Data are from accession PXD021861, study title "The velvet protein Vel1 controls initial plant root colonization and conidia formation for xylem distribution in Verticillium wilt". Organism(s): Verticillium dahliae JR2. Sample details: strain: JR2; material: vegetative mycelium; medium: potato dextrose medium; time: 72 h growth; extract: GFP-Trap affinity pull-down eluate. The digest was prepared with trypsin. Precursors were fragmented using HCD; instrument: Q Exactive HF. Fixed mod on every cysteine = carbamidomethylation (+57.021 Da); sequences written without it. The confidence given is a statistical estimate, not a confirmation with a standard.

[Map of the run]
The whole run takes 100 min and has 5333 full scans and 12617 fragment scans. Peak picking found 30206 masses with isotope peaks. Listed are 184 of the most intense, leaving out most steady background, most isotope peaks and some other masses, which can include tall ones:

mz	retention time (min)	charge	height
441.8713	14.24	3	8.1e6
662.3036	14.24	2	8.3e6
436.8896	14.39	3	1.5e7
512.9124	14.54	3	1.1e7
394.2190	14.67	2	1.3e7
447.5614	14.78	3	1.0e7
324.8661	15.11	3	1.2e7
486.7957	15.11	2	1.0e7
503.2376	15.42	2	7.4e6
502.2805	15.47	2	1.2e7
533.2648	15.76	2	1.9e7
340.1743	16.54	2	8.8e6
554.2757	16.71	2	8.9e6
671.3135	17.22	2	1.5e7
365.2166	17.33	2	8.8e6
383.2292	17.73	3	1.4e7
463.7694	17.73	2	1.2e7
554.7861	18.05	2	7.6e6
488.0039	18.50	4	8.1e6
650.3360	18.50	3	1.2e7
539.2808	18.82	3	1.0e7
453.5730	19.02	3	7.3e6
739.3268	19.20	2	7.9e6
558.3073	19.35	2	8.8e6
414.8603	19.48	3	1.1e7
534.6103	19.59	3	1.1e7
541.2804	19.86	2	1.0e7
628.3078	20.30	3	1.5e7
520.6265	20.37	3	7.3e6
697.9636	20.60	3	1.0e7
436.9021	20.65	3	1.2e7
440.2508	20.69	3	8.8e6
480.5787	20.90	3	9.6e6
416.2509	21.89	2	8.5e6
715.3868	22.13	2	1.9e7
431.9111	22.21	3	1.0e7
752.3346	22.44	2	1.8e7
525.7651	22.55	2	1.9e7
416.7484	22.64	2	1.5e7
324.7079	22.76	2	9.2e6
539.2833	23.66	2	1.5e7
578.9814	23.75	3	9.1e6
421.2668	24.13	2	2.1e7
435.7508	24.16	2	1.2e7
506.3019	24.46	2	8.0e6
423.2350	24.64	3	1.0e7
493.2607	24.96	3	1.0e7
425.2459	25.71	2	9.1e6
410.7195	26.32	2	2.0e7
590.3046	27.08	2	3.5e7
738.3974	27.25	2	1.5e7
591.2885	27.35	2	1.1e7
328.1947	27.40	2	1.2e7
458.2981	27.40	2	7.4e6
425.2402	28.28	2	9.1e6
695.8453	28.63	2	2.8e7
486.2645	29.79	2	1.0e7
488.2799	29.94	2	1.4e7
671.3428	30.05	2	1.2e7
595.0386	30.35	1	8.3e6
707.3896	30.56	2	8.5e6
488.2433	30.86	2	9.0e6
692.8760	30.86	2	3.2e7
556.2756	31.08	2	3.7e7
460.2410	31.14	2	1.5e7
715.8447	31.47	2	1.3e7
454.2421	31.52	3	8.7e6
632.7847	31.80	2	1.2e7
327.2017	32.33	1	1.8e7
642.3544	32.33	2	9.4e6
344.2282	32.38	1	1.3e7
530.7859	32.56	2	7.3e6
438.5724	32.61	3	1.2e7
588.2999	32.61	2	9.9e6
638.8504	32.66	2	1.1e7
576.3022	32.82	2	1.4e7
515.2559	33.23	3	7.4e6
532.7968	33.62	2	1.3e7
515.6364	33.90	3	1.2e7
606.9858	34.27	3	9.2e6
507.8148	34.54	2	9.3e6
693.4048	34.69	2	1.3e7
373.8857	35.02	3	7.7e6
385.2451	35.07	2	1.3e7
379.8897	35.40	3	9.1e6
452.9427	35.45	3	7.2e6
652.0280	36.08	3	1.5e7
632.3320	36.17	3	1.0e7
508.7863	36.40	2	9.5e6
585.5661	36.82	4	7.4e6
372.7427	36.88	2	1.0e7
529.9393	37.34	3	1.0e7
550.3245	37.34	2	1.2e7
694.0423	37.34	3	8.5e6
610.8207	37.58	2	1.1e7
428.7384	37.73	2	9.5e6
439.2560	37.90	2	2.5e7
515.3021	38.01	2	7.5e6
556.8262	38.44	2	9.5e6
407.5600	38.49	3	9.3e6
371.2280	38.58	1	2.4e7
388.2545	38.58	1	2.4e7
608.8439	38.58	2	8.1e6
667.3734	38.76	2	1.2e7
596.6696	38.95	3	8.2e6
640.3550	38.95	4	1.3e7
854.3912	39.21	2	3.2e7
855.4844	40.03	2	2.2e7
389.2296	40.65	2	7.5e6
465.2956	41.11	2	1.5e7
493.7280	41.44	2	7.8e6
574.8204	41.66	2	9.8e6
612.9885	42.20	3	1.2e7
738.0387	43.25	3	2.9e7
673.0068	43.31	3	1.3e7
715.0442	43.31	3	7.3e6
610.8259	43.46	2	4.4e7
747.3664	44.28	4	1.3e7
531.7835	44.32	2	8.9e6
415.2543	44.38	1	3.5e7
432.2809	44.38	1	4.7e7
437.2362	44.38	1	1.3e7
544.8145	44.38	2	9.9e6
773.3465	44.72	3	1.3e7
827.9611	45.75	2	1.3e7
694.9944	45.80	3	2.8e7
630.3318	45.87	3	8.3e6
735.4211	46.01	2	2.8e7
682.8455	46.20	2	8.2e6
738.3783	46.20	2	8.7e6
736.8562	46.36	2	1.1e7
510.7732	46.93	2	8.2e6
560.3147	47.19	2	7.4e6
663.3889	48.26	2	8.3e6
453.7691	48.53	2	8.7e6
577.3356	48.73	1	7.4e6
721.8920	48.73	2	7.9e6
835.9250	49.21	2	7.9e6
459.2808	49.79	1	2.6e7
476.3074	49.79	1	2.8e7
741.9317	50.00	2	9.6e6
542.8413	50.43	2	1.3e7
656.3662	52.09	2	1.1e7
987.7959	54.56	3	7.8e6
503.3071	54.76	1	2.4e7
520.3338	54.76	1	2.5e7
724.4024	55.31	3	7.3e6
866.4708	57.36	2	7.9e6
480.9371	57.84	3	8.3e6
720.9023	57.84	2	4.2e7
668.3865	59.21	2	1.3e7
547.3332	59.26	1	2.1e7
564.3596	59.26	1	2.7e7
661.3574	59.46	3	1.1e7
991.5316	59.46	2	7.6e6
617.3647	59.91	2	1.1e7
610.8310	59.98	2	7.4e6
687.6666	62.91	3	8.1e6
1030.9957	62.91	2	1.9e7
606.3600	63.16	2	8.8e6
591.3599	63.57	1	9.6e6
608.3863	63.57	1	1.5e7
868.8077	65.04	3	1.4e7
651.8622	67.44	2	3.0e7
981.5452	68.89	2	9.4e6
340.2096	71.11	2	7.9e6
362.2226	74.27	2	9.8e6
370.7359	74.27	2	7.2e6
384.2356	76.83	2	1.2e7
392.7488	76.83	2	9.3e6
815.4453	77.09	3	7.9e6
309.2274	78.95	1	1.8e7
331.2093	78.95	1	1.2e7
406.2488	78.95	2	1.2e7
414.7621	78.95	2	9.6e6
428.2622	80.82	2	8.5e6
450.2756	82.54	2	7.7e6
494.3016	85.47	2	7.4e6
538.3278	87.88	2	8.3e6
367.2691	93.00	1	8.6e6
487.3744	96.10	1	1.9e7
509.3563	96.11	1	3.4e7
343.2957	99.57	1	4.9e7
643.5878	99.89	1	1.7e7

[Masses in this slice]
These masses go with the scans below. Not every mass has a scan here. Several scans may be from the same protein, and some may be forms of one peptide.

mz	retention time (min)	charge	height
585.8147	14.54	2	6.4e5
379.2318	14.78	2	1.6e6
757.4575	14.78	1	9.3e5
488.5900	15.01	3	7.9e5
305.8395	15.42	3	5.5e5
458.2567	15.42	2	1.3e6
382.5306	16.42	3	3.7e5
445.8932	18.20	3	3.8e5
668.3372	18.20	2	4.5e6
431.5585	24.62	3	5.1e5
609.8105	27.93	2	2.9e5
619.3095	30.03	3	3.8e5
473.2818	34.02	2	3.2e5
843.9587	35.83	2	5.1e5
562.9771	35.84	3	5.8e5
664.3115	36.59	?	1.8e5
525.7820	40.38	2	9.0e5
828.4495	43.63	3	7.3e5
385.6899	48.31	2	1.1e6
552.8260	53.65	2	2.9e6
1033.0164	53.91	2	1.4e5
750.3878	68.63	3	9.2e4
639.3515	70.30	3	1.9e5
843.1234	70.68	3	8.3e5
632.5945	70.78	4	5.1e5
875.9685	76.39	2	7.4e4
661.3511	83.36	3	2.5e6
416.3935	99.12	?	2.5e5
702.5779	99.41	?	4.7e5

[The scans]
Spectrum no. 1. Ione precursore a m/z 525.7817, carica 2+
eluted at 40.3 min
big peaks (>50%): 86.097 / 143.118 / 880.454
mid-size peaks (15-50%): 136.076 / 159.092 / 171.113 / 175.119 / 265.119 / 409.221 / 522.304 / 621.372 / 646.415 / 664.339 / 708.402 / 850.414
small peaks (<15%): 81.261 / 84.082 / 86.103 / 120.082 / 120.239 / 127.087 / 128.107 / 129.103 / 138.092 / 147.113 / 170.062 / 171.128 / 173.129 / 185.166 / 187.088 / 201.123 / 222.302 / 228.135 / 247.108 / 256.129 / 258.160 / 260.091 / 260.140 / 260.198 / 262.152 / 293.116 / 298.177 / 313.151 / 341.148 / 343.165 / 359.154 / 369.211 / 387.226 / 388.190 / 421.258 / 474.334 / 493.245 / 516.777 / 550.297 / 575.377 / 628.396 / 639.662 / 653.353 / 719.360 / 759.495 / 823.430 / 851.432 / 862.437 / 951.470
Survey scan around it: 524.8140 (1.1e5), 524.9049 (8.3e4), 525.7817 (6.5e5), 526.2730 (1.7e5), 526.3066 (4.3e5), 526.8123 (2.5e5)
Explained peaks: {"86.097": "imm L/I", "120.082": "imm F", "143.118": "a2", "171.113": "b2", "175.119": "y1", "228.135": "b3", "260.091": "GN[Deamidated]S internal", "262.152": "y2", "343.165": "b4", "409.221": "y3", "516.777": "precursor-H2O^2+", "522.304": "y4", "621.372": "y5", "708.402": "y6", "823.430": "y7", "862.437": "y8-H2O", "880.454": "y8"}
Putative peptide: GLGN[Deamidated]SVIFSR, firm

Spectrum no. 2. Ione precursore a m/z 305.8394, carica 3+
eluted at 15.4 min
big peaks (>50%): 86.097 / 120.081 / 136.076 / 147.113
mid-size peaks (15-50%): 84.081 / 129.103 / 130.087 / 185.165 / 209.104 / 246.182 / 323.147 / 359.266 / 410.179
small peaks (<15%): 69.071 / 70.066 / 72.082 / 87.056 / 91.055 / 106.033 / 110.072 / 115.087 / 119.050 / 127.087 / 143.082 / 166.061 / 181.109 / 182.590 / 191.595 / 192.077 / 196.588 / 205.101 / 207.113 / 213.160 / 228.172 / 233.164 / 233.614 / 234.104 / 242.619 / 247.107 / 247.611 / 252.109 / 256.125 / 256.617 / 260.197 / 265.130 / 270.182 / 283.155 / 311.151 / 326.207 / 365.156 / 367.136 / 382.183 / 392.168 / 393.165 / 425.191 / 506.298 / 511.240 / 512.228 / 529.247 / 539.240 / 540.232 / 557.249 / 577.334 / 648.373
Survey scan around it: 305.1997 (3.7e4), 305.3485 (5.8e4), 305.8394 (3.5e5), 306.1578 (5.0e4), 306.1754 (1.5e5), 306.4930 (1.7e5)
Explained peaks: {"72.082": "imm V", "84.081": "imm K-NH3", "86.097": "imm L/I", "87.056": "imm N", "110.072": "imm H", "120.081": "imm F", "129.103": "y1-H2O", "130.087": "y1-NH3", "147.113": "y1", "181.109": "a2", "185.165": "IV-CO internal", "196.588": "b4-H2O^2+", "209.104": "b2", "213.160": "IV internal", "228.172": "y2-H2O", "246.182": "y2", "252.109": "HN internal", "323.147": "b3", "359.266": "y3", "382.183": "a4", "392.168": "b4-H2O", "410.179": "b4", "539.240": "b5-H2O", "557.249": "b5"}
Putative peptide: AHNSFIVK, firm

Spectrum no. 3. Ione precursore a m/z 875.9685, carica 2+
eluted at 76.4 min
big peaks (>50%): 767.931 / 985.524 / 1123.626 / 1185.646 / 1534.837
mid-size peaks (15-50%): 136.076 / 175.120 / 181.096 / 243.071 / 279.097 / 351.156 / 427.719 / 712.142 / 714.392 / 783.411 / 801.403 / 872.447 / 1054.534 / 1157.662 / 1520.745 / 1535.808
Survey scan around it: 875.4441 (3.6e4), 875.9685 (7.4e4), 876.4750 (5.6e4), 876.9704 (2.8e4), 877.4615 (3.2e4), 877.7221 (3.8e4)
Explained peaks: {"136.076": "imm Y", "279.097": "YD internal", "427.719": "b8-H2O^2+", "714.392": "b6", "783.411": "b7-H2O", "801.403": "b7", "872.447": "b8", "985.524": "b9", "1054.534": "b10-H2O", "1185.646": "b11", "1520.745": "b14"}
Putative peptide: RDETIVSALSLYDGLV, good

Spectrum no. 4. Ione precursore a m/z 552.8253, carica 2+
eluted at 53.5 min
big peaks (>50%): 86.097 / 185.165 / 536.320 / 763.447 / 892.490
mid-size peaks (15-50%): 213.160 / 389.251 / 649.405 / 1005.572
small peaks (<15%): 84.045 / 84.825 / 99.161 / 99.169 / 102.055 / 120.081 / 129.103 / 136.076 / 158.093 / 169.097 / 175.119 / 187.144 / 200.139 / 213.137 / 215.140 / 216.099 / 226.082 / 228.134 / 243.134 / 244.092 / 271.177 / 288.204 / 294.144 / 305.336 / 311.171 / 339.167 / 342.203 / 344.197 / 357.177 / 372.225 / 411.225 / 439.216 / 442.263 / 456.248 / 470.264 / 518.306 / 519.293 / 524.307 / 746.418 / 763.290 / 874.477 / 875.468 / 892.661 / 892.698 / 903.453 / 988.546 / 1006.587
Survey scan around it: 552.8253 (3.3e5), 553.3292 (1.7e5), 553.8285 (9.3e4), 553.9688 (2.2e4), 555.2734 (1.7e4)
Explained peaks: {"84.045": "imm E-H2O", "86.097": "imm L/I", "102.055": "imm E", "120.081": "imm F", "158.093": "y1-NH3", "175.119": "y1", "185.165": "a2", "187.144": "TL-CO internal", "200.139": "NI-CO internal", "213.160": "b2", "215.140": "TL internal", "216.099": "EN-CO internal", "226.082": "EN-H2O internal", "228.134": "NI internal", "243.134": "LE internal", "244.092": "EN internal", "271.177": "y2-NH3", "288.204": "y2", "339.167": "LEN-H2O internal", "342.203": "b3", "357.177": "LEN internal", "372.225": "y3-NH3", "389.251": "y3", "439.216": "b4-NH3", "456.248": "b4", "470.264": "LENI internal", "518.306": "y4-H2O", "519.293": "y4-NH3", "536.320": "y4", "649.405": "y5", "746.418": "y6-NH3", "763.447": "y6", "874.477": "y7-H2O", "875.468": "y7-NH3", "892.490": "y7", "988.546": "y8-NH3", "1005.572": "y8"}
Putative peptide: VLENIFTLR, firm

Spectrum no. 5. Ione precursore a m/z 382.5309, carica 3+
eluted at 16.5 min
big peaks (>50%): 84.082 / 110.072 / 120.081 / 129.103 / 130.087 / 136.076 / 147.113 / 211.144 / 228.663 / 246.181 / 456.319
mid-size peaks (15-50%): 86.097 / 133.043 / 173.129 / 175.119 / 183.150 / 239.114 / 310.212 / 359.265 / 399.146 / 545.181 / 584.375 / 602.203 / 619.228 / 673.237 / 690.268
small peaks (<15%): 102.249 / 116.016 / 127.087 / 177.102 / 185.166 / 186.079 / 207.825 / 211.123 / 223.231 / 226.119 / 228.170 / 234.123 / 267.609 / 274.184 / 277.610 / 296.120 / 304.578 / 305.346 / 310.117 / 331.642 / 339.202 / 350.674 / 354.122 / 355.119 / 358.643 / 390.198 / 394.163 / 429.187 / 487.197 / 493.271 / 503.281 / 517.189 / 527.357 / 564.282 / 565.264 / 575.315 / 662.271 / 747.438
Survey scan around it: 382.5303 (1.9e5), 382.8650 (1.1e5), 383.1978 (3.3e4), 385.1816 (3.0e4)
Explained peaks: {"84.082": "imm K-NH3", "86.097": "imm L/I", "110.072": "imm H", "129.103": "y1-H2O", "130.087": "y1-NH3", "133.043": "a1", "136.076": "imm Y", "147.113": "y1", "183.150": "PL-CO internal", "211.144": "PL internal", "226.119": "GAP internal", "228.170": "y2-H2O", "228.663": "y4^2+", "239.114": "TH internal", "246.181": "y2", "310.117": "b5^2+", "310.212": "PLV internal", "339.202": "GAPL internal", "359.265": "y3", "394.163": "b7^2+", "399.146": "b3", "429.187": "HYGA internal", "456.319": "y4", "493.271": "y9^2+", "527.357": "y5", "584.375": "y6", "619.228": "b5", "662.271": "a6", "690.268": "b6", "747.438": "y7"}
Putative peptide: CTHYGAPLVK, firm

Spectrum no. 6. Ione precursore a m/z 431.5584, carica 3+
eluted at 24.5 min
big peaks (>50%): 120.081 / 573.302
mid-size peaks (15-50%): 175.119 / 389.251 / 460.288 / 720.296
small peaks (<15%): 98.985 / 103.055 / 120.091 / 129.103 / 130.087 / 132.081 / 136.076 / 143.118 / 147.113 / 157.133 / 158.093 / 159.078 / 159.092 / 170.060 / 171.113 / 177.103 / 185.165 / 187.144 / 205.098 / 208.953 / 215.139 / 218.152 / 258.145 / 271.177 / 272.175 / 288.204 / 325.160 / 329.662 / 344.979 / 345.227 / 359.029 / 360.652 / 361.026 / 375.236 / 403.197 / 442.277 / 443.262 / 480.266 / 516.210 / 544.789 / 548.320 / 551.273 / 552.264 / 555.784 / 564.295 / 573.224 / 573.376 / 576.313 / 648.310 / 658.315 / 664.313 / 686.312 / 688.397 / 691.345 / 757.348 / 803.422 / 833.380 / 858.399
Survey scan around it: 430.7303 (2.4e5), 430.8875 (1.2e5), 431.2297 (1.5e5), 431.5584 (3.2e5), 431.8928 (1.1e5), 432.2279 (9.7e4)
Explained peaks: {"120.081": "imm F", "158.093": "y1-NH3", "175.119": "y1", "177.103": "a2", "187.144": "TL-CO internal", "205.098": "b2", "215.139": "TL internal", "271.177": "y2-NH3", "288.204": "y2", "360.652": "b6^2+", "389.251": "y3", "442.277": "y4-H2O", "443.262": "y4-NH3", "460.288": "y4", "480.266": "y8^2+", "544.789": "y9^2+", "564.295": "y10-H2O^2+", "573.302": "y10^2+", "573.376": "y5", "688.397": "y6", "720.296": "b6", "803.422": "y7", "833.380": "b7"}
Putative peptide: FGERDDLATLR, firm

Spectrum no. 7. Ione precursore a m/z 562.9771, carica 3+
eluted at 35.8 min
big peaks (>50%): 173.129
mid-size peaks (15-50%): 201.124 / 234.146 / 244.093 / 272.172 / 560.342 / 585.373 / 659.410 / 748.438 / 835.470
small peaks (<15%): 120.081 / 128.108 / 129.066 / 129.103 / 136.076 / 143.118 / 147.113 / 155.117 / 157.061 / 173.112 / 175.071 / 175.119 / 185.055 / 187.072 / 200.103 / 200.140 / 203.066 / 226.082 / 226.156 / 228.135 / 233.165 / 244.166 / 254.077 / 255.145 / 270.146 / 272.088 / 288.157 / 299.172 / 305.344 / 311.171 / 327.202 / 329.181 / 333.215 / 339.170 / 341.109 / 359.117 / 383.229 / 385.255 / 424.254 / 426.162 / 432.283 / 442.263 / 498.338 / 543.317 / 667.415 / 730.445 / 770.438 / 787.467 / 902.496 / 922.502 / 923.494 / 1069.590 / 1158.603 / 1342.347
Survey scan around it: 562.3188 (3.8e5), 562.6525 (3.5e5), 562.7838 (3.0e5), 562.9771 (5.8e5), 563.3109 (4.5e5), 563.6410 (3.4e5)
Explained peaks: {"129.066": "AG internal", "129.103": "y1-H2O", "147.113": "y1", "173.129": "a2", "187.072": "GE internal", "200.103": "QA internal", "200.140": "VQ-CO internal", "201.124": "b2", "226.082": "EN-H2O internal", "228.135": "VQ internal", "234.146": "y2", "244.093": "EN internal", "270.146": "b3-H2O", "288.157": "b3", "299.172": "AVQ internal", "311.171": "SIQ-H2O internal", "327.202": "VQV internal", "329.181": "SIQ internal", "333.215": "y3", "383.229": "b4-H2O", "432.283": "y4", "543.317": "y5-NH3", "560.342": "y5", "659.410": "y6", "730.445": "y7", "770.438": "y8-NH3", "787.467": "y8"}
Putative peptide: SISIQAGENGAVQVVSK, good

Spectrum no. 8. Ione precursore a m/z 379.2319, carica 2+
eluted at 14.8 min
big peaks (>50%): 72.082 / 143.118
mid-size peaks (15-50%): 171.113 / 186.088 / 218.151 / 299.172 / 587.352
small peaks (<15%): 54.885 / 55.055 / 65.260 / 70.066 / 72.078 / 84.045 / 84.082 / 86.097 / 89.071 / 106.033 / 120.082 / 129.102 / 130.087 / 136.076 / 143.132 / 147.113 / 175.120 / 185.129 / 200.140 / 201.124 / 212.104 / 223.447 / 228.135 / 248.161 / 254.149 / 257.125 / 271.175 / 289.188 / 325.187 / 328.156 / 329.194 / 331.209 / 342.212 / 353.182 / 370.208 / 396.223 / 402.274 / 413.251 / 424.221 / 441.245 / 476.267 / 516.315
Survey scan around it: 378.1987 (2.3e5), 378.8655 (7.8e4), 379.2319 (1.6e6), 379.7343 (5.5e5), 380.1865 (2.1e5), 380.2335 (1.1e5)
Explained peaks: {"72.082": "imm V", "84.082": "imm K-NH3", "86.097": "imm L/I", "129.102": "y1-H2O", "130.087": "y1-NH3", "143.118": "a2", "147.113": "y1", "171.113": "b2", "185.129": "LA internal", "186.088": "AN internal", "200.140": "y2-H2O", "201.124": "y2-NH3", "218.151": "y2", "228.135": "NL internal", "271.175": "y3-H2O", "289.188": "y3", "299.172": "ANL internal", "370.208": "ANLA internal", "402.274": "y4", "516.315": "y5", "587.352": "y6"}
Putative peptide: AVANLAAK, firm

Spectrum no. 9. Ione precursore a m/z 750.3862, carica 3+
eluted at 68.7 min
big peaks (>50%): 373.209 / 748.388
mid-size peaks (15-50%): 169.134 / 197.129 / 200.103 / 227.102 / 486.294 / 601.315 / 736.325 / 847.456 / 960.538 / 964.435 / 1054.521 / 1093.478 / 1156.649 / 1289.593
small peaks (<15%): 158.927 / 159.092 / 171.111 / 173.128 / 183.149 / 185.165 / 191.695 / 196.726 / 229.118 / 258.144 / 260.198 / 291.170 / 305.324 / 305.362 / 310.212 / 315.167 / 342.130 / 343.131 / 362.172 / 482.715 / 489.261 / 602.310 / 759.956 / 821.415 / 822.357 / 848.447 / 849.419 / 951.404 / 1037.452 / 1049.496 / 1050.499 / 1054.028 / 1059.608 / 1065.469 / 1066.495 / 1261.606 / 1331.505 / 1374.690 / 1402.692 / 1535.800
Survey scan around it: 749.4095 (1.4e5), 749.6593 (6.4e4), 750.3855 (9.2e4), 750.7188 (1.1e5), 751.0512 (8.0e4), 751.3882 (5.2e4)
Explained peaks: {"169.134": "PV-CO internal", "197.129": "PV internal", "200.103": "b3", "227.102": "EP internal", "229.118": "ID internal", "258.144": "y2-H2O", "310.212": "PVL internal", "315.167": "SVQ internal", "342.130": "DEP internal", "362.172": "VFD internal", "373.209": "y3", "486.294": "y4", "601.315": "y5", "736.325": "b8", "748.388": "y6", "821.415": "a9", "847.456": "y7", "849.419": "b9", "960.538": "y8", "964.435": "b10", "1054.028": "y19^2+", "1054.521": "y19^2+ 13C", "1059.608": "y9", "1093.478": "b11", "1156.649": "y10", "1261.606": "a13", "1289.593": "b13", "1374.690": "a14", "1402.692": "b14"}
Putative peptide: AAGAESVQIDEPVLVFDLPEK plus a sodium ion in place of a proton (+21.982 Da), site not determined, good

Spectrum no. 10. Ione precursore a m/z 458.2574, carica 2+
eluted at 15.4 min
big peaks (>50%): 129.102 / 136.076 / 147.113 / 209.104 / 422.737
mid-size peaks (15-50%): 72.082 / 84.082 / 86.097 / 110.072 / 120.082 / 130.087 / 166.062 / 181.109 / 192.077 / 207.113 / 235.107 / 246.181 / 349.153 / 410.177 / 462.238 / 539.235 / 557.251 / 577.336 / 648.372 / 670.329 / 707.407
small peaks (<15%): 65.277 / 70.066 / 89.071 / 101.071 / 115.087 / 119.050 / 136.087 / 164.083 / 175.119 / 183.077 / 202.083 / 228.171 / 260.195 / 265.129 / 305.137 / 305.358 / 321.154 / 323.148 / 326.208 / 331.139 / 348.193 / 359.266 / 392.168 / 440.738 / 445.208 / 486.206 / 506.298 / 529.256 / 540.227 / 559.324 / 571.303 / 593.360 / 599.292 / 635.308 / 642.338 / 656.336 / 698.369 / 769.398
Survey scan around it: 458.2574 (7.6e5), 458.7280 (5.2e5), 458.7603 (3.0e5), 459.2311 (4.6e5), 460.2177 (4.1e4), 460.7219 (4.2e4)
Same neutral mass as scan 2, in a different charge state and at about the same time. Recurring here: scan 2's b2, b3, b4, b5, y1, y2 and y3.
Explained peaks: {"72.082": "imm V", "84.082": "imm K-NH3", "86.097": "imm L/I", "110.072": "imm H", "120.082": "imm F", "129.102": "y1-H2O", "130.087": "y1-NH3", "147.113": "y1", "181.109": "a2", "202.083": "NS internal", "207.113": "SF-CO internal", "209.104": "b2", "228.171": "y2-H2O", "235.107": "SF internal", "246.181": "y2", "305.137": "b3-H2O", "323.148": "b3", "331.139": "NSF-H2O internal", "348.193": "SFI internal", "349.153": "NSF internal", "359.266": "y3", "392.168": "b4-H2O", "410.177": "b4", "422.737": "y7^2+", "462.238": "NSFI internal", "486.206": "HNSF internal", "529.256": "a5", "539.235": "b5-H2O", "540.227": "b5-NH3", "557.251": "b5", "593.360": "y5", "642.338": "a6", "670.329": "b6", "707.407": "y6", "769.398": "b7"}
Putative peptide: AHNSFIVK, firm

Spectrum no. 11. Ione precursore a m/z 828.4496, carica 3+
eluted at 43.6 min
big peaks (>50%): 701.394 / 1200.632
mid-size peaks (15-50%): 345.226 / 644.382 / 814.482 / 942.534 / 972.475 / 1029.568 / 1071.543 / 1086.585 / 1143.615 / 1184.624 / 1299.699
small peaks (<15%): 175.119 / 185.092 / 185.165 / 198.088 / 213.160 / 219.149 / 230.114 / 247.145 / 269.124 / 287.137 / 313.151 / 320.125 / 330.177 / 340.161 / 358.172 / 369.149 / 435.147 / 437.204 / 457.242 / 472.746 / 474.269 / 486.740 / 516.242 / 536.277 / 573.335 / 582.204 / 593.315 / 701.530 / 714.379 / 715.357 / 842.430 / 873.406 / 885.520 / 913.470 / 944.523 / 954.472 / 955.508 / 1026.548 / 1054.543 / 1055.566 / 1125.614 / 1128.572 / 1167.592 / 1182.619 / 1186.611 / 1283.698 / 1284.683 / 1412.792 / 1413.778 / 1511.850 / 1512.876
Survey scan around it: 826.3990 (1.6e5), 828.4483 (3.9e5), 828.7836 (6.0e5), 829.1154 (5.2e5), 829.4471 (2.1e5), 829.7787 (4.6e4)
Explained peaks: {"175.119": "y1", "185.165": "VI-CO internal", "213.160": "VI internal", "230.114": "b3", "269.124": "b4-H2O", "287.137": "b4", "330.177": "a5", "340.161": "b5-H2O", "345.226": "y3", "358.172": "b5", "437.204": "b10^2+", "457.242": "y4-NH3", "474.269": "y4", "486.740": "b11^2+", "516.242": "b7", "536.277": "b12^2+", "573.335": "y5", "644.382": "y6", "701.394": "y7", "814.482": "y8", "873.406": "b10", "885.520": "y9", "942.534": "y10", "954.472": "b11-H2O", "972.475": "b11", "1026.548": "y22-NH3^2+", "1029.568": "y11", "1071.543": "b12", "1086.585": "y12", "1125.614": "y13-H2O", "1143.615": "y13", "1167.592": "b13-NH3", "1182.619": "y14-H2O", "1184.624": "b13", "1200.632": "y14", "1283.698": "b14", "1299.699": "y15", "1412.792": "y16", "1511.850": "y17"}
Putative peptide: SAAGAGTDNKVVIVGGGSGALGAVEGLR, firm

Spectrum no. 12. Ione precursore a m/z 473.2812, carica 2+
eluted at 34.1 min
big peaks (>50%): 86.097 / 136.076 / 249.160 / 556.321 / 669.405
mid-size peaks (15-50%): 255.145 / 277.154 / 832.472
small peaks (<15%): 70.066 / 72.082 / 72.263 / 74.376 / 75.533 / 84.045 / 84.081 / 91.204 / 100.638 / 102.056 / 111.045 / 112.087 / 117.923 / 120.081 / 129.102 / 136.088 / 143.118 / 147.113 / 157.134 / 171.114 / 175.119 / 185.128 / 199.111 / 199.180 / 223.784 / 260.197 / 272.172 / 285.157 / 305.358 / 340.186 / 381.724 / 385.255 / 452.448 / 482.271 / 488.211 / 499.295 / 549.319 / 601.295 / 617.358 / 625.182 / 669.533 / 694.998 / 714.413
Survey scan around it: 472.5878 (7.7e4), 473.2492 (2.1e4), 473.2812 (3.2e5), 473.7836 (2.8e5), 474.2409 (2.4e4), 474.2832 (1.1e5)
Explained peaks: {"70.066": "imm P", "86.097": "imm L/I", "112.087": "imm R-NH3", "136.076": "imm Y", "143.118": "LG-CO internal", "171.114": "LG internal", "175.119": "y1", "249.160": "a2", "255.145": "y2-NH3", "272.172": "y2", "277.154": "b2", "285.157": "LGN internal", "385.255": "y3", "482.271": "y4-NH3", "499.295": "y4", "556.321": "y5", "669.405": "y6", "832.472": "y7"}
Putative peptide: LYLGNLPR, firm

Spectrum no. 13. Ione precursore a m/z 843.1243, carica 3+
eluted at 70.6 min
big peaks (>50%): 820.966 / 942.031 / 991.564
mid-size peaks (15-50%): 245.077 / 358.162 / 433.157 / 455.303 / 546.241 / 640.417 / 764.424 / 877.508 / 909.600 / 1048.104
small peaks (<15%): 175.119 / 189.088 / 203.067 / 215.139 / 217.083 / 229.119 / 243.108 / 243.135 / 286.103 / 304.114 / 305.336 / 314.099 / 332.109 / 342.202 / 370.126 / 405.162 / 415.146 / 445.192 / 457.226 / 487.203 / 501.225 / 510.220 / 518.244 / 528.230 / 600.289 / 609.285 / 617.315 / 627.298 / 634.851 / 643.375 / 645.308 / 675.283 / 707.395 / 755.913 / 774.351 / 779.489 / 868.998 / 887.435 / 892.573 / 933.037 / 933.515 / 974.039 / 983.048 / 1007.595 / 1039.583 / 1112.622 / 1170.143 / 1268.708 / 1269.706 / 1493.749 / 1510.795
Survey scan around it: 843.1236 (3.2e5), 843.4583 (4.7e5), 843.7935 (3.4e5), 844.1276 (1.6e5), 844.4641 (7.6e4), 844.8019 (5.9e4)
Explained peaks: {"175.119": "y1", "189.088": "b2", "203.067": "SD internal", "215.139": "EL-CO internal", "217.083": "DE-CO internal", "229.119": "VE internal", "243.108": "NQ internal", "243.135": "EL internal", "245.077": "DE internal", "286.103": "b3-H2O", "304.114": "b3", "314.099": "SDE-H2O internal", "332.109": "SDE internal", "342.202": "ELV internal", "358.162": "DEL internal", "405.162": "a4", "415.146": "b4-H2O", "433.157": "b4", "445.192": "SDEL internal", "455.303": "y8^2+", "457.226": "DELV internal", "518.244": "a5", "528.230": "b5-H2O", "546.241": "b5", "617.315": "a6", "627.298": "b6-H2O", "640.417": "y6", "643.375": "y11^2+", "645.308": "b6", "755.913": "y13-NH3^2+", "764.424": "y13^2+", "774.351": "b7", "779.489": "y7-NH3", "820.966": "y14^2+", "868.998": "y15-NH3^2+", "877.508": "y15^2+", "887.435": "b8", "892.573": "y8-NH3", "909.600": "y8", "933.515": "y16-NH3^2+", "942.031": "y16^2+", "983.048": "y17-NH3^2+", "991.564": "y17^2+", "1007.595": "y9-NH3", "1039.583": "y18-NH3^2+", "1048.104": "y18^2+", "1112.622": "y19^2+", "1170.143": "y20^2+", "1268.708": "y11-NH3"}
Putative peptide: TSDELVEIINQNFDLRPGVIVR, firm

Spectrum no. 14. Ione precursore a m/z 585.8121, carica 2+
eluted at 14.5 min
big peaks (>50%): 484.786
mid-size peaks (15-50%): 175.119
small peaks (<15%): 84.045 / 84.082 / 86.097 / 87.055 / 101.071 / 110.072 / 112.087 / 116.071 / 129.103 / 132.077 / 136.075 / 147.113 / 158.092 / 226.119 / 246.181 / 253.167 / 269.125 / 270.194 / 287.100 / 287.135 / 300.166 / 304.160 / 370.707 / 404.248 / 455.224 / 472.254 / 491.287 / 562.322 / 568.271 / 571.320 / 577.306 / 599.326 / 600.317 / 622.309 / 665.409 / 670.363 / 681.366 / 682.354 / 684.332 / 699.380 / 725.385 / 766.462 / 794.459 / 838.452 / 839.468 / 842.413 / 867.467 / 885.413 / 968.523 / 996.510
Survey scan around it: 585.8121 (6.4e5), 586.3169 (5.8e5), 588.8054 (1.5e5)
Explained peaks: {"84.045": "imm E-H2O", "86.097": "imm L/I", "101.071": "imm Q", "112.087": "imm R-NH3", "158.092": "y1-NH3", "175.119": "y1", "226.119": "QP internal", "270.194": "LR internal", "287.135": "y2-NH3", "304.160": "y2", "455.224": "b4-NH3", "472.254": "b4", "484.786": "y8^2+", "571.320": "y5", "577.306": "precursor-NH3^2+", "600.317": "b5", "681.366": "y6-H2O", "682.354": "y6-NH3", "699.380": "y6", "838.452": "y7-NH3", "867.467": "b8", "968.523": "a9", "996.510": "b9"}
Putative peptide: SDLRQPAVER, good

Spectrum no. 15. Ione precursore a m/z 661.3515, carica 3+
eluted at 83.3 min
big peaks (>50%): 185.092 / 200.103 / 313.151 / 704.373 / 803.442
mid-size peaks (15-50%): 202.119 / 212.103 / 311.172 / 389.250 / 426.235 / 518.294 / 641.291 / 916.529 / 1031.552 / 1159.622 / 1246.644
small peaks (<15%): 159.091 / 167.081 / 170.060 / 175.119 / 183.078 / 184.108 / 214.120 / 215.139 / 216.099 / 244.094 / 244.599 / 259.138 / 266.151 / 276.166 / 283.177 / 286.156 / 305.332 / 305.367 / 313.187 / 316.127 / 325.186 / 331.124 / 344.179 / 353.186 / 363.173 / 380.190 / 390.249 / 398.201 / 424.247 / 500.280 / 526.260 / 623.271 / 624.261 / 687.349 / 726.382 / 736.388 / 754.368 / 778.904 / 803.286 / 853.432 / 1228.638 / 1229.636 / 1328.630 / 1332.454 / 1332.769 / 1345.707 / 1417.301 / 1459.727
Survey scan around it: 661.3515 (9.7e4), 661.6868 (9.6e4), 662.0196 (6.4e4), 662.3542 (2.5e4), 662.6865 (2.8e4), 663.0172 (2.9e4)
Explained peaks: {"159.091": "imm W", "167.081": "b2-H2O", "175.119": "y1", "184.108": "PN-CO internal", "185.092": "b2", "200.103": "AQ internal", "212.103": "PN internal", "214.120": "NV internal", "215.139": "LT internal", "216.099": "SQ internal", "244.094": "QD internal", "259.138": "y2-NH3", "276.166": "y2", "286.156": "VW internal", "311.172": "PNV internal", "313.151": "b3", "313.187": "AQL internal", "316.127": "WE internal", "325.186": "LPN internal", "331.124": "SQD internal", "344.179": "y5-NH3^2+", "389.250": "y3", "398.201": "PNVS internal", "426.235": "b4", "500.280": "y4-H2O", "518.294": "y4", "526.260": "PNVSQ internal", "641.291": "PNVSQD internal", "687.349": "y5-NH3", "704.373": "y5", "778.904": "y13^2+", "803.442": "y6", "916.529": "y7", "1031.552": "y8", "1159.622": "y9", "1228.638": "y10-H2O", "1229.636": "y10-H2O 13C", "1246.644": "y10", "1345.707": "y11"}
Putative peptide: [Acetyl]-AAQLPNVSQDLVWELTR, firm

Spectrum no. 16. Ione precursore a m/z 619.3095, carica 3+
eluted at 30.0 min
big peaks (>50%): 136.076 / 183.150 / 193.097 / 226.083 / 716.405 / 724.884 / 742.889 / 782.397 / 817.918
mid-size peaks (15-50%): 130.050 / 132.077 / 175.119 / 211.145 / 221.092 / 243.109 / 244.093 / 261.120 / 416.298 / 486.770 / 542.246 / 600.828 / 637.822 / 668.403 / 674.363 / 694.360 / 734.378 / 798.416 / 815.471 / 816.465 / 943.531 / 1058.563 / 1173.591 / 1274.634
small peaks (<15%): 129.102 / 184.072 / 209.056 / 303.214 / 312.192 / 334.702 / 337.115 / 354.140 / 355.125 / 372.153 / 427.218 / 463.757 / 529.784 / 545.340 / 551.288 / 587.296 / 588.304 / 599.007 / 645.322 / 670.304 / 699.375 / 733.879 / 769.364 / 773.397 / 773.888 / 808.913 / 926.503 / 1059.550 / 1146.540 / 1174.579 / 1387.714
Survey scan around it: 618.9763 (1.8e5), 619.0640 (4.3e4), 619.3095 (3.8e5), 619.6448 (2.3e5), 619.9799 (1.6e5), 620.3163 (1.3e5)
Explained peaks: {"129.102": "y1-H2O", "130.050": "b1", "183.150": "PL-CO internal", "211.145": "PL internal", "226.083": "b2-H2O", "243.109": "NQ internal", "244.093": "b2", "303.214": "y2", "312.192": "PLT internal", "354.140": "b3-H2O", "355.125": "b3-NH3", "372.153": "b3", "416.298": "y3", "427.218": "PLTD internal", "463.757": "y8-NH3^2+", "529.784": "y9^2+", "542.246": "PLTDD internal", "545.340": "y4", "587.296": "y10^2+", "637.822": "y11^2+", "670.304": "PLTDDQ internal", "694.360": "y12^2+", "699.375": "y6-NH3", "716.405": "y6", "733.879": "y13-H2O^2+", "734.378": "y13-NH3^2+", "742.889": "y13^2+", "815.471": "y7", "926.503": "y8-NH3", "943.531": "y8", "1058.563": "y9", "1173.591": "y10", "1274.634": "y11", "1387.714": "y12"}
Putative peptide: [Acetyl]-SNQPLTDDQVGNELRK, firm

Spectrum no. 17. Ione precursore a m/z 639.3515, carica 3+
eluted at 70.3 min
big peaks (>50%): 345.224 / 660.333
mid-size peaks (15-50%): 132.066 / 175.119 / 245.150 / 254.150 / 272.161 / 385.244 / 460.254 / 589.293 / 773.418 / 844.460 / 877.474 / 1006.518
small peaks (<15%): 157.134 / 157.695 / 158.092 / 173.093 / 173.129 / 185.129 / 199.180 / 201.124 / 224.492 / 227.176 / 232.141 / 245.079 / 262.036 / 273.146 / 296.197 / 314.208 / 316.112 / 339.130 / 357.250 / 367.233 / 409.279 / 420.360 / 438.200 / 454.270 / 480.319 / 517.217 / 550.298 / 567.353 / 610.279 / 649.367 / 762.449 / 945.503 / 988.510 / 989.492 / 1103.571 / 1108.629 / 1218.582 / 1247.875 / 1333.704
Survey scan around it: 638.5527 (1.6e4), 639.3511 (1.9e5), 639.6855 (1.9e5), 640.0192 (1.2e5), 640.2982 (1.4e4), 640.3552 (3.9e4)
Explained peaks: {"157.134": "AI-CO internal", "158.092": "y1-NH3", "173.093": "TA internal", "173.129": "SI-CO internal", "175.119": "y1", "185.129": "AI internal", "199.180": "IL-CO internal", "201.124": "SI internal", "227.176": "IL internal", "232.141": "y2", "245.079": "ED internal", "254.150": "b3-H2O", "272.161": "b3", "296.197": "SIL-H2O internal", "314.208": "SIL internal", "316.112": "AED internal", "345.224": "y3", "357.250": "a4", "367.233": "b4-H2O", "385.244": "b4", "460.254": "y4", "480.319": "b5-H2O", "567.353": "b6-H2O", "589.293": "y5", "660.333": "y6", "773.418": "y7", "844.460": "y8", "945.503": "y9", "1103.571": "y11"}
Putative peptide: ASILLSLDGTTAIAEDIGR, firm

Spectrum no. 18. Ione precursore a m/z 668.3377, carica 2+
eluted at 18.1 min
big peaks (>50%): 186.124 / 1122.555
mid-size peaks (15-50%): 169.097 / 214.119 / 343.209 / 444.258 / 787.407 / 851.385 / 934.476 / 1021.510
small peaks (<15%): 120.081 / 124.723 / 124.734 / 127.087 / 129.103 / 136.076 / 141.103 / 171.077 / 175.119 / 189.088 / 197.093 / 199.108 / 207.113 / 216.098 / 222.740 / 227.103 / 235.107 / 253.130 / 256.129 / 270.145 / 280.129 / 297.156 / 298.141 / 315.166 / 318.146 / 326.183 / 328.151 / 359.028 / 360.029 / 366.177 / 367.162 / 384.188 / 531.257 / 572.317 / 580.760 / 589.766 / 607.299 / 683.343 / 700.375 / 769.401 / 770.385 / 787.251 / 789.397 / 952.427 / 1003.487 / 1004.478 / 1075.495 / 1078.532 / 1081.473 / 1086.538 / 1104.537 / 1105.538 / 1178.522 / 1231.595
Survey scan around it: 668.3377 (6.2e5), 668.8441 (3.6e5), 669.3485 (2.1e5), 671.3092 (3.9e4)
Explained peaks: {"120.081": "imm F", "141.103": "PA-CO internal", "169.097": "PA internal", "171.077": "TS-H2O internal", "175.119": "y1", "186.124": "a2", "189.088": "TS internal", "197.093": "b2-NH3", "199.108": "TP internal", "207.113": "SF-CO internal", "214.119": "b2", "216.098": "SQ internal", "235.107": "SF internal", "270.145": "TPA internal", "297.156": "b3-H2O", "298.141": "b3-NH3", "315.166": "b3", "326.183": "y3-NH3", "343.209": "y3", "384.188": "b4-H2O", "444.258": "y4", "531.257": "b5-H2O", "572.317": "y5", "683.343": "y6-NH3", "700.375": "y6", "769.401": "y7-H2O", "770.385": "y7-NH3", "787.407": "y7", "934.476": "y8", "1004.478": "y9-NH3", "1021.510": "y9", "1104.537": "y10-H2O", "1105.538": "y10-NH3", "1122.555": "y10"}
Putative peptide: NVTSFSQQTPAR, firm

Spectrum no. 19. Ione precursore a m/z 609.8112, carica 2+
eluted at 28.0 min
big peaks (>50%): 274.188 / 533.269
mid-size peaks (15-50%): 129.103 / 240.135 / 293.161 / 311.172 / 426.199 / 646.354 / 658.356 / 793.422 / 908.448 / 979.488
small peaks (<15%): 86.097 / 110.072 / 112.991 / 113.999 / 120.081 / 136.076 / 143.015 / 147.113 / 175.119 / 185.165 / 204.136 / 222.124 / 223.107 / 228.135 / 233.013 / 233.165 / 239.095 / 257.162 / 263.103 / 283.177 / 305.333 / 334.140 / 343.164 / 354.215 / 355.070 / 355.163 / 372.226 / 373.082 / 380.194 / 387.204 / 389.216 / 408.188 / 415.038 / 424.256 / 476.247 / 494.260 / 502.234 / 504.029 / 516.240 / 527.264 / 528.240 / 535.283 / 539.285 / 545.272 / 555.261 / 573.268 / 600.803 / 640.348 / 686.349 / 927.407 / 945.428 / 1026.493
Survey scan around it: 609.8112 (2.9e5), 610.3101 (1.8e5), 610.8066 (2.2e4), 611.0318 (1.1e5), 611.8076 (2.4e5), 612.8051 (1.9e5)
Explained peaks: {"86.097": "imm L/I", "120.081": "imm F", "175.119": "y1", "222.124": "b2-H2O", "223.107": "b2-NH3", "240.135": "b2", "257.162": "y2-NH3", "263.103": "DF internal", "274.188": "y2", "283.177": "a3", "293.161": "b3-H2O", "311.172": "b3", "334.140": "ADF internal", "389.216": "y3", "408.188": "b4-H2O", "426.199": "b4", "476.247": "y4", "516.240": "y5-NH3", "533.269": "y5", "545.272": "a5", "555.261": "b5-H2O", "573.268": "b5", "600.803": "precursor-H2O^2+", "646.354": "y6", "658.356": "a6", "686.349": "b6", "793.422": "y7", "908.448": "y8", "945.428": "b9", "979.488": "y9", "1026.493": "b10-H2O"}
Putative peptide: [Gln->pyro-Glu]-QKADFIGSDVR, firm

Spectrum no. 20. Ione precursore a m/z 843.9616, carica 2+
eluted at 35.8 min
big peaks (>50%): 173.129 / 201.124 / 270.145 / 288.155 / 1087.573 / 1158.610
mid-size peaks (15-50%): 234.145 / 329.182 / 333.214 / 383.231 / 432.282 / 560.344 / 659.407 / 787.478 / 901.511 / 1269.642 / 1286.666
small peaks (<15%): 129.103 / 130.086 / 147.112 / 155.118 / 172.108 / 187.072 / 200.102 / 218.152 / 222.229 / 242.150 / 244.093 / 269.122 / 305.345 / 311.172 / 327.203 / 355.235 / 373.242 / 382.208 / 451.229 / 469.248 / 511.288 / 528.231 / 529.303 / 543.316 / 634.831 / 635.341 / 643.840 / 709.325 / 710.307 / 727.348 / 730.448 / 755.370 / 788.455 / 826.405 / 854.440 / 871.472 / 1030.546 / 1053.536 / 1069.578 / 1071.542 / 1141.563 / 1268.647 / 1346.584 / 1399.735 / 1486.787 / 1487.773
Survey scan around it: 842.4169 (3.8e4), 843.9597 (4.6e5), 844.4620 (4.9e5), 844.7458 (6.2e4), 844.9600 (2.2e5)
The same neutral mass as scan 7, in a different charge state and at about the same time. Shared peaks include that scan's y1, y2, y3, y4, y5, y6, y7 and y8.
Explained peaks: {"129.103": "y1-H2O", "130.086": "y1-NH3", "147.112": "y1", "172.108": "QA-CO internal", "173.129": "a2", "187.072": "GE internal", "200.102": "QA internal", "201.124": "b2", "234.145": "y2", "242.150": "IQ internal", "244.093": "EN internal", "270.145": "b3-H2O", "288.155": "b3", "311.172": "SIQ-H2O internal", "327.203": "VQV internal", "329.182": "SIQ internal", "333.214": "y3", "383.231": "b4-H2O", "432.282": "y4", "511.288": "b5-H2O", "529.303": "b5", "543.316": "y5-NH3", "560.344": "y5", "634.831": "y13-H2O^2+", "643.840": "y13^2+", "659.407": "y6", "730.448": "y7", "787.478": "y8", "901.511": "y9", "1030.546": "y10", "1069.578": "y11-H2O", "1087.573": "y11", "1158.610": "y12", "1268.647": "y13-H2O", "1269.642": "y13-NH3", "1286.666": "y13", "1486.787": "y15"}
Putative peptide: SISIQAGENGAVQVVSK, good

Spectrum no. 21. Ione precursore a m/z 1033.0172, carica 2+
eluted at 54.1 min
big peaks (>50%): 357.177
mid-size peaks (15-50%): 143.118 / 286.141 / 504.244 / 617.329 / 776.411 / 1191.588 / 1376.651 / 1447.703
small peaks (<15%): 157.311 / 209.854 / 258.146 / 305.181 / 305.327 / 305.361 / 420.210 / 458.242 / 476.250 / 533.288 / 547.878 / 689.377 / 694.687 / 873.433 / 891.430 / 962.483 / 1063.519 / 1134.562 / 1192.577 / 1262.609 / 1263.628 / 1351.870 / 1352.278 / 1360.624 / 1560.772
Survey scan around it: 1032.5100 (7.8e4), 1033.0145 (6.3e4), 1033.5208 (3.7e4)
Explained peaks: {"689.377": "b6", "776.411": "b7", "873.433": "b8-H2O", "891.430": "b8", "1263.628": "b11", "1376.651": "y13", "1447.703": "y14", "1560.772": "b14"}
Putative peptide: RLHPNASDTDRLSPDSGAR, fair

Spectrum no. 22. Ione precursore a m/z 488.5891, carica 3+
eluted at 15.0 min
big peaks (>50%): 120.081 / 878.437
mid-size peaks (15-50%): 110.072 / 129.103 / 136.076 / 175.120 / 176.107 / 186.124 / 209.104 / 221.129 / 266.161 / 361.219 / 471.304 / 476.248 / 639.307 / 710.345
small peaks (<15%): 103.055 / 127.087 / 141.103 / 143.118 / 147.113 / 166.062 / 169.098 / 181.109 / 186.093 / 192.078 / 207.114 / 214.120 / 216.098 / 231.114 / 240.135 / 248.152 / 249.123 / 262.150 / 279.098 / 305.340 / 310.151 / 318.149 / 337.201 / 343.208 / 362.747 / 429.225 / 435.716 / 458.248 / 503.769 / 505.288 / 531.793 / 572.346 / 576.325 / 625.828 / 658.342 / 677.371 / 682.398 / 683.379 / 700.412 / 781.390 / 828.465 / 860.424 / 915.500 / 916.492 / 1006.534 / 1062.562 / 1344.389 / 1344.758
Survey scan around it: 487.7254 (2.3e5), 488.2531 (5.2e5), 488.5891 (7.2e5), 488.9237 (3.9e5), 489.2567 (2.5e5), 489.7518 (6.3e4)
Relative to scan 18, this peptide measures about 128.08 Da heavier. Shared peaks include that scan's b2. Shifted by that mass: that scan's y3 to 471.304 (y4 here), y4 to 572.346 (y5 here), y5 to 700.412 (y6 here), y6 to 828.465 (y7 here), y7 to 915.500 (y8 here).
Explained peaks: {"120.081": "imm F", "129.103": "y1-H2O", "147.113": "y1", "186.124": "a2", "214.120": "b2", "458.248": "y8^2+", "471.304": "y4", "531.793": "y9^2+", "572.346": "y5", "625.828": "y11^2+", "682.398": "y6-H2O", "683.379": "y6-NH3", "700.412": "y6", "828.465": "y7", "915.500": "y8", "1062.562": "y9"}
Putative peptide: NVTSFSQQTPARK, good
Probably co-isolated: FTAHKPAAYDVSR, charge 3, m/z 488.25; its peaks: y1 175.120, b2 249.123, y2 262.150, y3 361.219, y4 476.248, y5 639.307, y6 710.345, y8 878.437, y9 1006.534

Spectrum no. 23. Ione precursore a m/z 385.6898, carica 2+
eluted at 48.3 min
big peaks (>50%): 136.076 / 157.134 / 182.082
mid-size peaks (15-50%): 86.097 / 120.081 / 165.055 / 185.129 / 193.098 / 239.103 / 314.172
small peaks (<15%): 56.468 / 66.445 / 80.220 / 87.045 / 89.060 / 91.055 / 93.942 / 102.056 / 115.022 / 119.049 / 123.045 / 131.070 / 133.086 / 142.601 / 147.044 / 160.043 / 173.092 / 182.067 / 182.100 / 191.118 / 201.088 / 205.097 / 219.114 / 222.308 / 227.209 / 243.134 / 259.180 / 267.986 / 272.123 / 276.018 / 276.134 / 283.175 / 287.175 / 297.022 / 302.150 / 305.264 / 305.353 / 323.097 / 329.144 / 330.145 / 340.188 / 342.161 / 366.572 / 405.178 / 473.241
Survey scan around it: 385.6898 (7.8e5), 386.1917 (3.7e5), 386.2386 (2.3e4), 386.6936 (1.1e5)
Explained peaks: no assignments
Putative peptide: not identified

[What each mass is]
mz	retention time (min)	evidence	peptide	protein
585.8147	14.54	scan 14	SDLRQPAVER	Ribosomal eL28/Mak16 domain-containing protein (A0A2J8DQP3)
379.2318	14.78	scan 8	AVANLAAK	Ribosomal eL28/Mak16 domain-containing protein (A0A2J8DQP3)
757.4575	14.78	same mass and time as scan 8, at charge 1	AVANLAAK	Ribosomal eL28/Mak16 domain-containing protein (A0A2J8DQP3)
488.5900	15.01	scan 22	NVTSFSQQTPARK	Ribosomal eL28/Mak16 domain-containing protein (A0A2J8DQP3)
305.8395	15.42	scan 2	AHNSFIVK	Ribosomal eL28/Mak16 domain-containing protein (A0A2J8DQP3)
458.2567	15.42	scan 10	AHNSFIVK	Ribosomal eL28/Mak16 domain-containing protein (A0A2J8DQP3)
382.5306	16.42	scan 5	CTHYGAPLVK	Rieske domain-containing protein (A0A444RVY4)
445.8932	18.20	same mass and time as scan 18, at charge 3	NVTSFSQQTPAR	Ribosomal eL28/Mak16 domain-containing protein (A0A2J8DQP3)
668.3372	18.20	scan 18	NVTSFSQQTPAR	Ribosomal eL28/Mak16 domain-containing protein (A0A2J8DQP3)
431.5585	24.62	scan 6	FGERDDLATLR	TIF35
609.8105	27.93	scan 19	[Gln->pyro-Glu]-QKADFIGSDVR	mitochondrial processing peptidase (A0A2J8CFV5)
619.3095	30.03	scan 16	[Acetyl]-SNQPLTDDQVGNELRK	Vacuolar ATP synthase subunit E (A0A2J8EQU3)
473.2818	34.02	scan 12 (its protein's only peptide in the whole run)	LYLGNLPR	TRM8 (rests on one peptide)
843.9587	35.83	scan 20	SISIQAGENGAVQVVSK	Ribosomal eL28/Mak16 domain-containing protein (A0A2J8DQP3)
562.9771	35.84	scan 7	SISIQAGENGAVQVVSK	Ribosomal eL28/Mak16 domain-containing protein (A0A2J8DQP3)
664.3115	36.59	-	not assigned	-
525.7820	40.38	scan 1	GLGN[Deamidated]SVIFSR	Ribosomal eL28/Mak16 domain-containing protein (A0A2J8DQP3)
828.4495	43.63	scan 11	SAAGAGTDNKVVIVGGGSGALGAVEGLR	Rieske domain-containing protein (A0A444RVY4)
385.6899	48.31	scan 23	not assigned	-
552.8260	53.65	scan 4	VLENIFTLR	Rieske domain-containing protein (A0A444RVY4)
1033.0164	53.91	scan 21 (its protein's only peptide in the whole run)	RLHPNASDTDRLSPDSGAR (uncertain)	histone deacetylase (A0A2J8FKM0), if the peptide is right (rests on one peptide)
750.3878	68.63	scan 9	AAGAESVQIDEPVLVFDLPEK and a sodium ion in place of a proton (+21.982 Da), position not fixed by the fragments	5-methyltetrahydropteroyltriglutamate--homocysteine S-methyltransferase (A0A2J8FR33)
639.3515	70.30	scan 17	ASILLSLDGTTAIAEDIGR	mitochondrial processing peptidase (A0A2J8CFV5)
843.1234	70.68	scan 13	TSDELVEIINQNFDLRPGVIVR	S-adenosylmethionine synthase (A0A444RY69)
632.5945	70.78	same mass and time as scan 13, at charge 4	TSDELVEIINQNFDLRPGVIVR	S-adenosylmethionine synthase (A0A444RY69)
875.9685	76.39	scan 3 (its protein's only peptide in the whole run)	RDETIVSALSLYDGLV	Calcium-binding protein NCS-1 (A0A444S989) (rests on one peptide)
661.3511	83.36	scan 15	[Acetyl]-AAQLPNVSQDLVWELTR	Ribosomal eL28/Mak16 domain-containing protein (A0A2J8DQP3)
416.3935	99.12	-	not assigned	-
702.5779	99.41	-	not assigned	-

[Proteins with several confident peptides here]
- Scans 1, 2, 7, 8, 10, 14, 15, 18, 20 and 22: 8 peptides of Ribosomal eL28/Mak16 domain-containing protein (BJF96_g4611, A0A2J8DQP3). These scans cover residues 2-26, 29-38, 59-75, 88-100, 104-111 and 116-125 of its 158 residues.
- Scans 4, 5 and 11: 3 peptides of Rieske domain-containing protein (VDGE_06722, A0A444RVY4). These scans cover residues 86-95, 163-190 and 286-294 of its 584 residues.
- Scans 17 and 19: 2 peptides of mitochondrial processing peptidase (BJF96_g809, A0A2J8CFV5). These scans cover residues 259-269 and 391-409 of its 473 residues.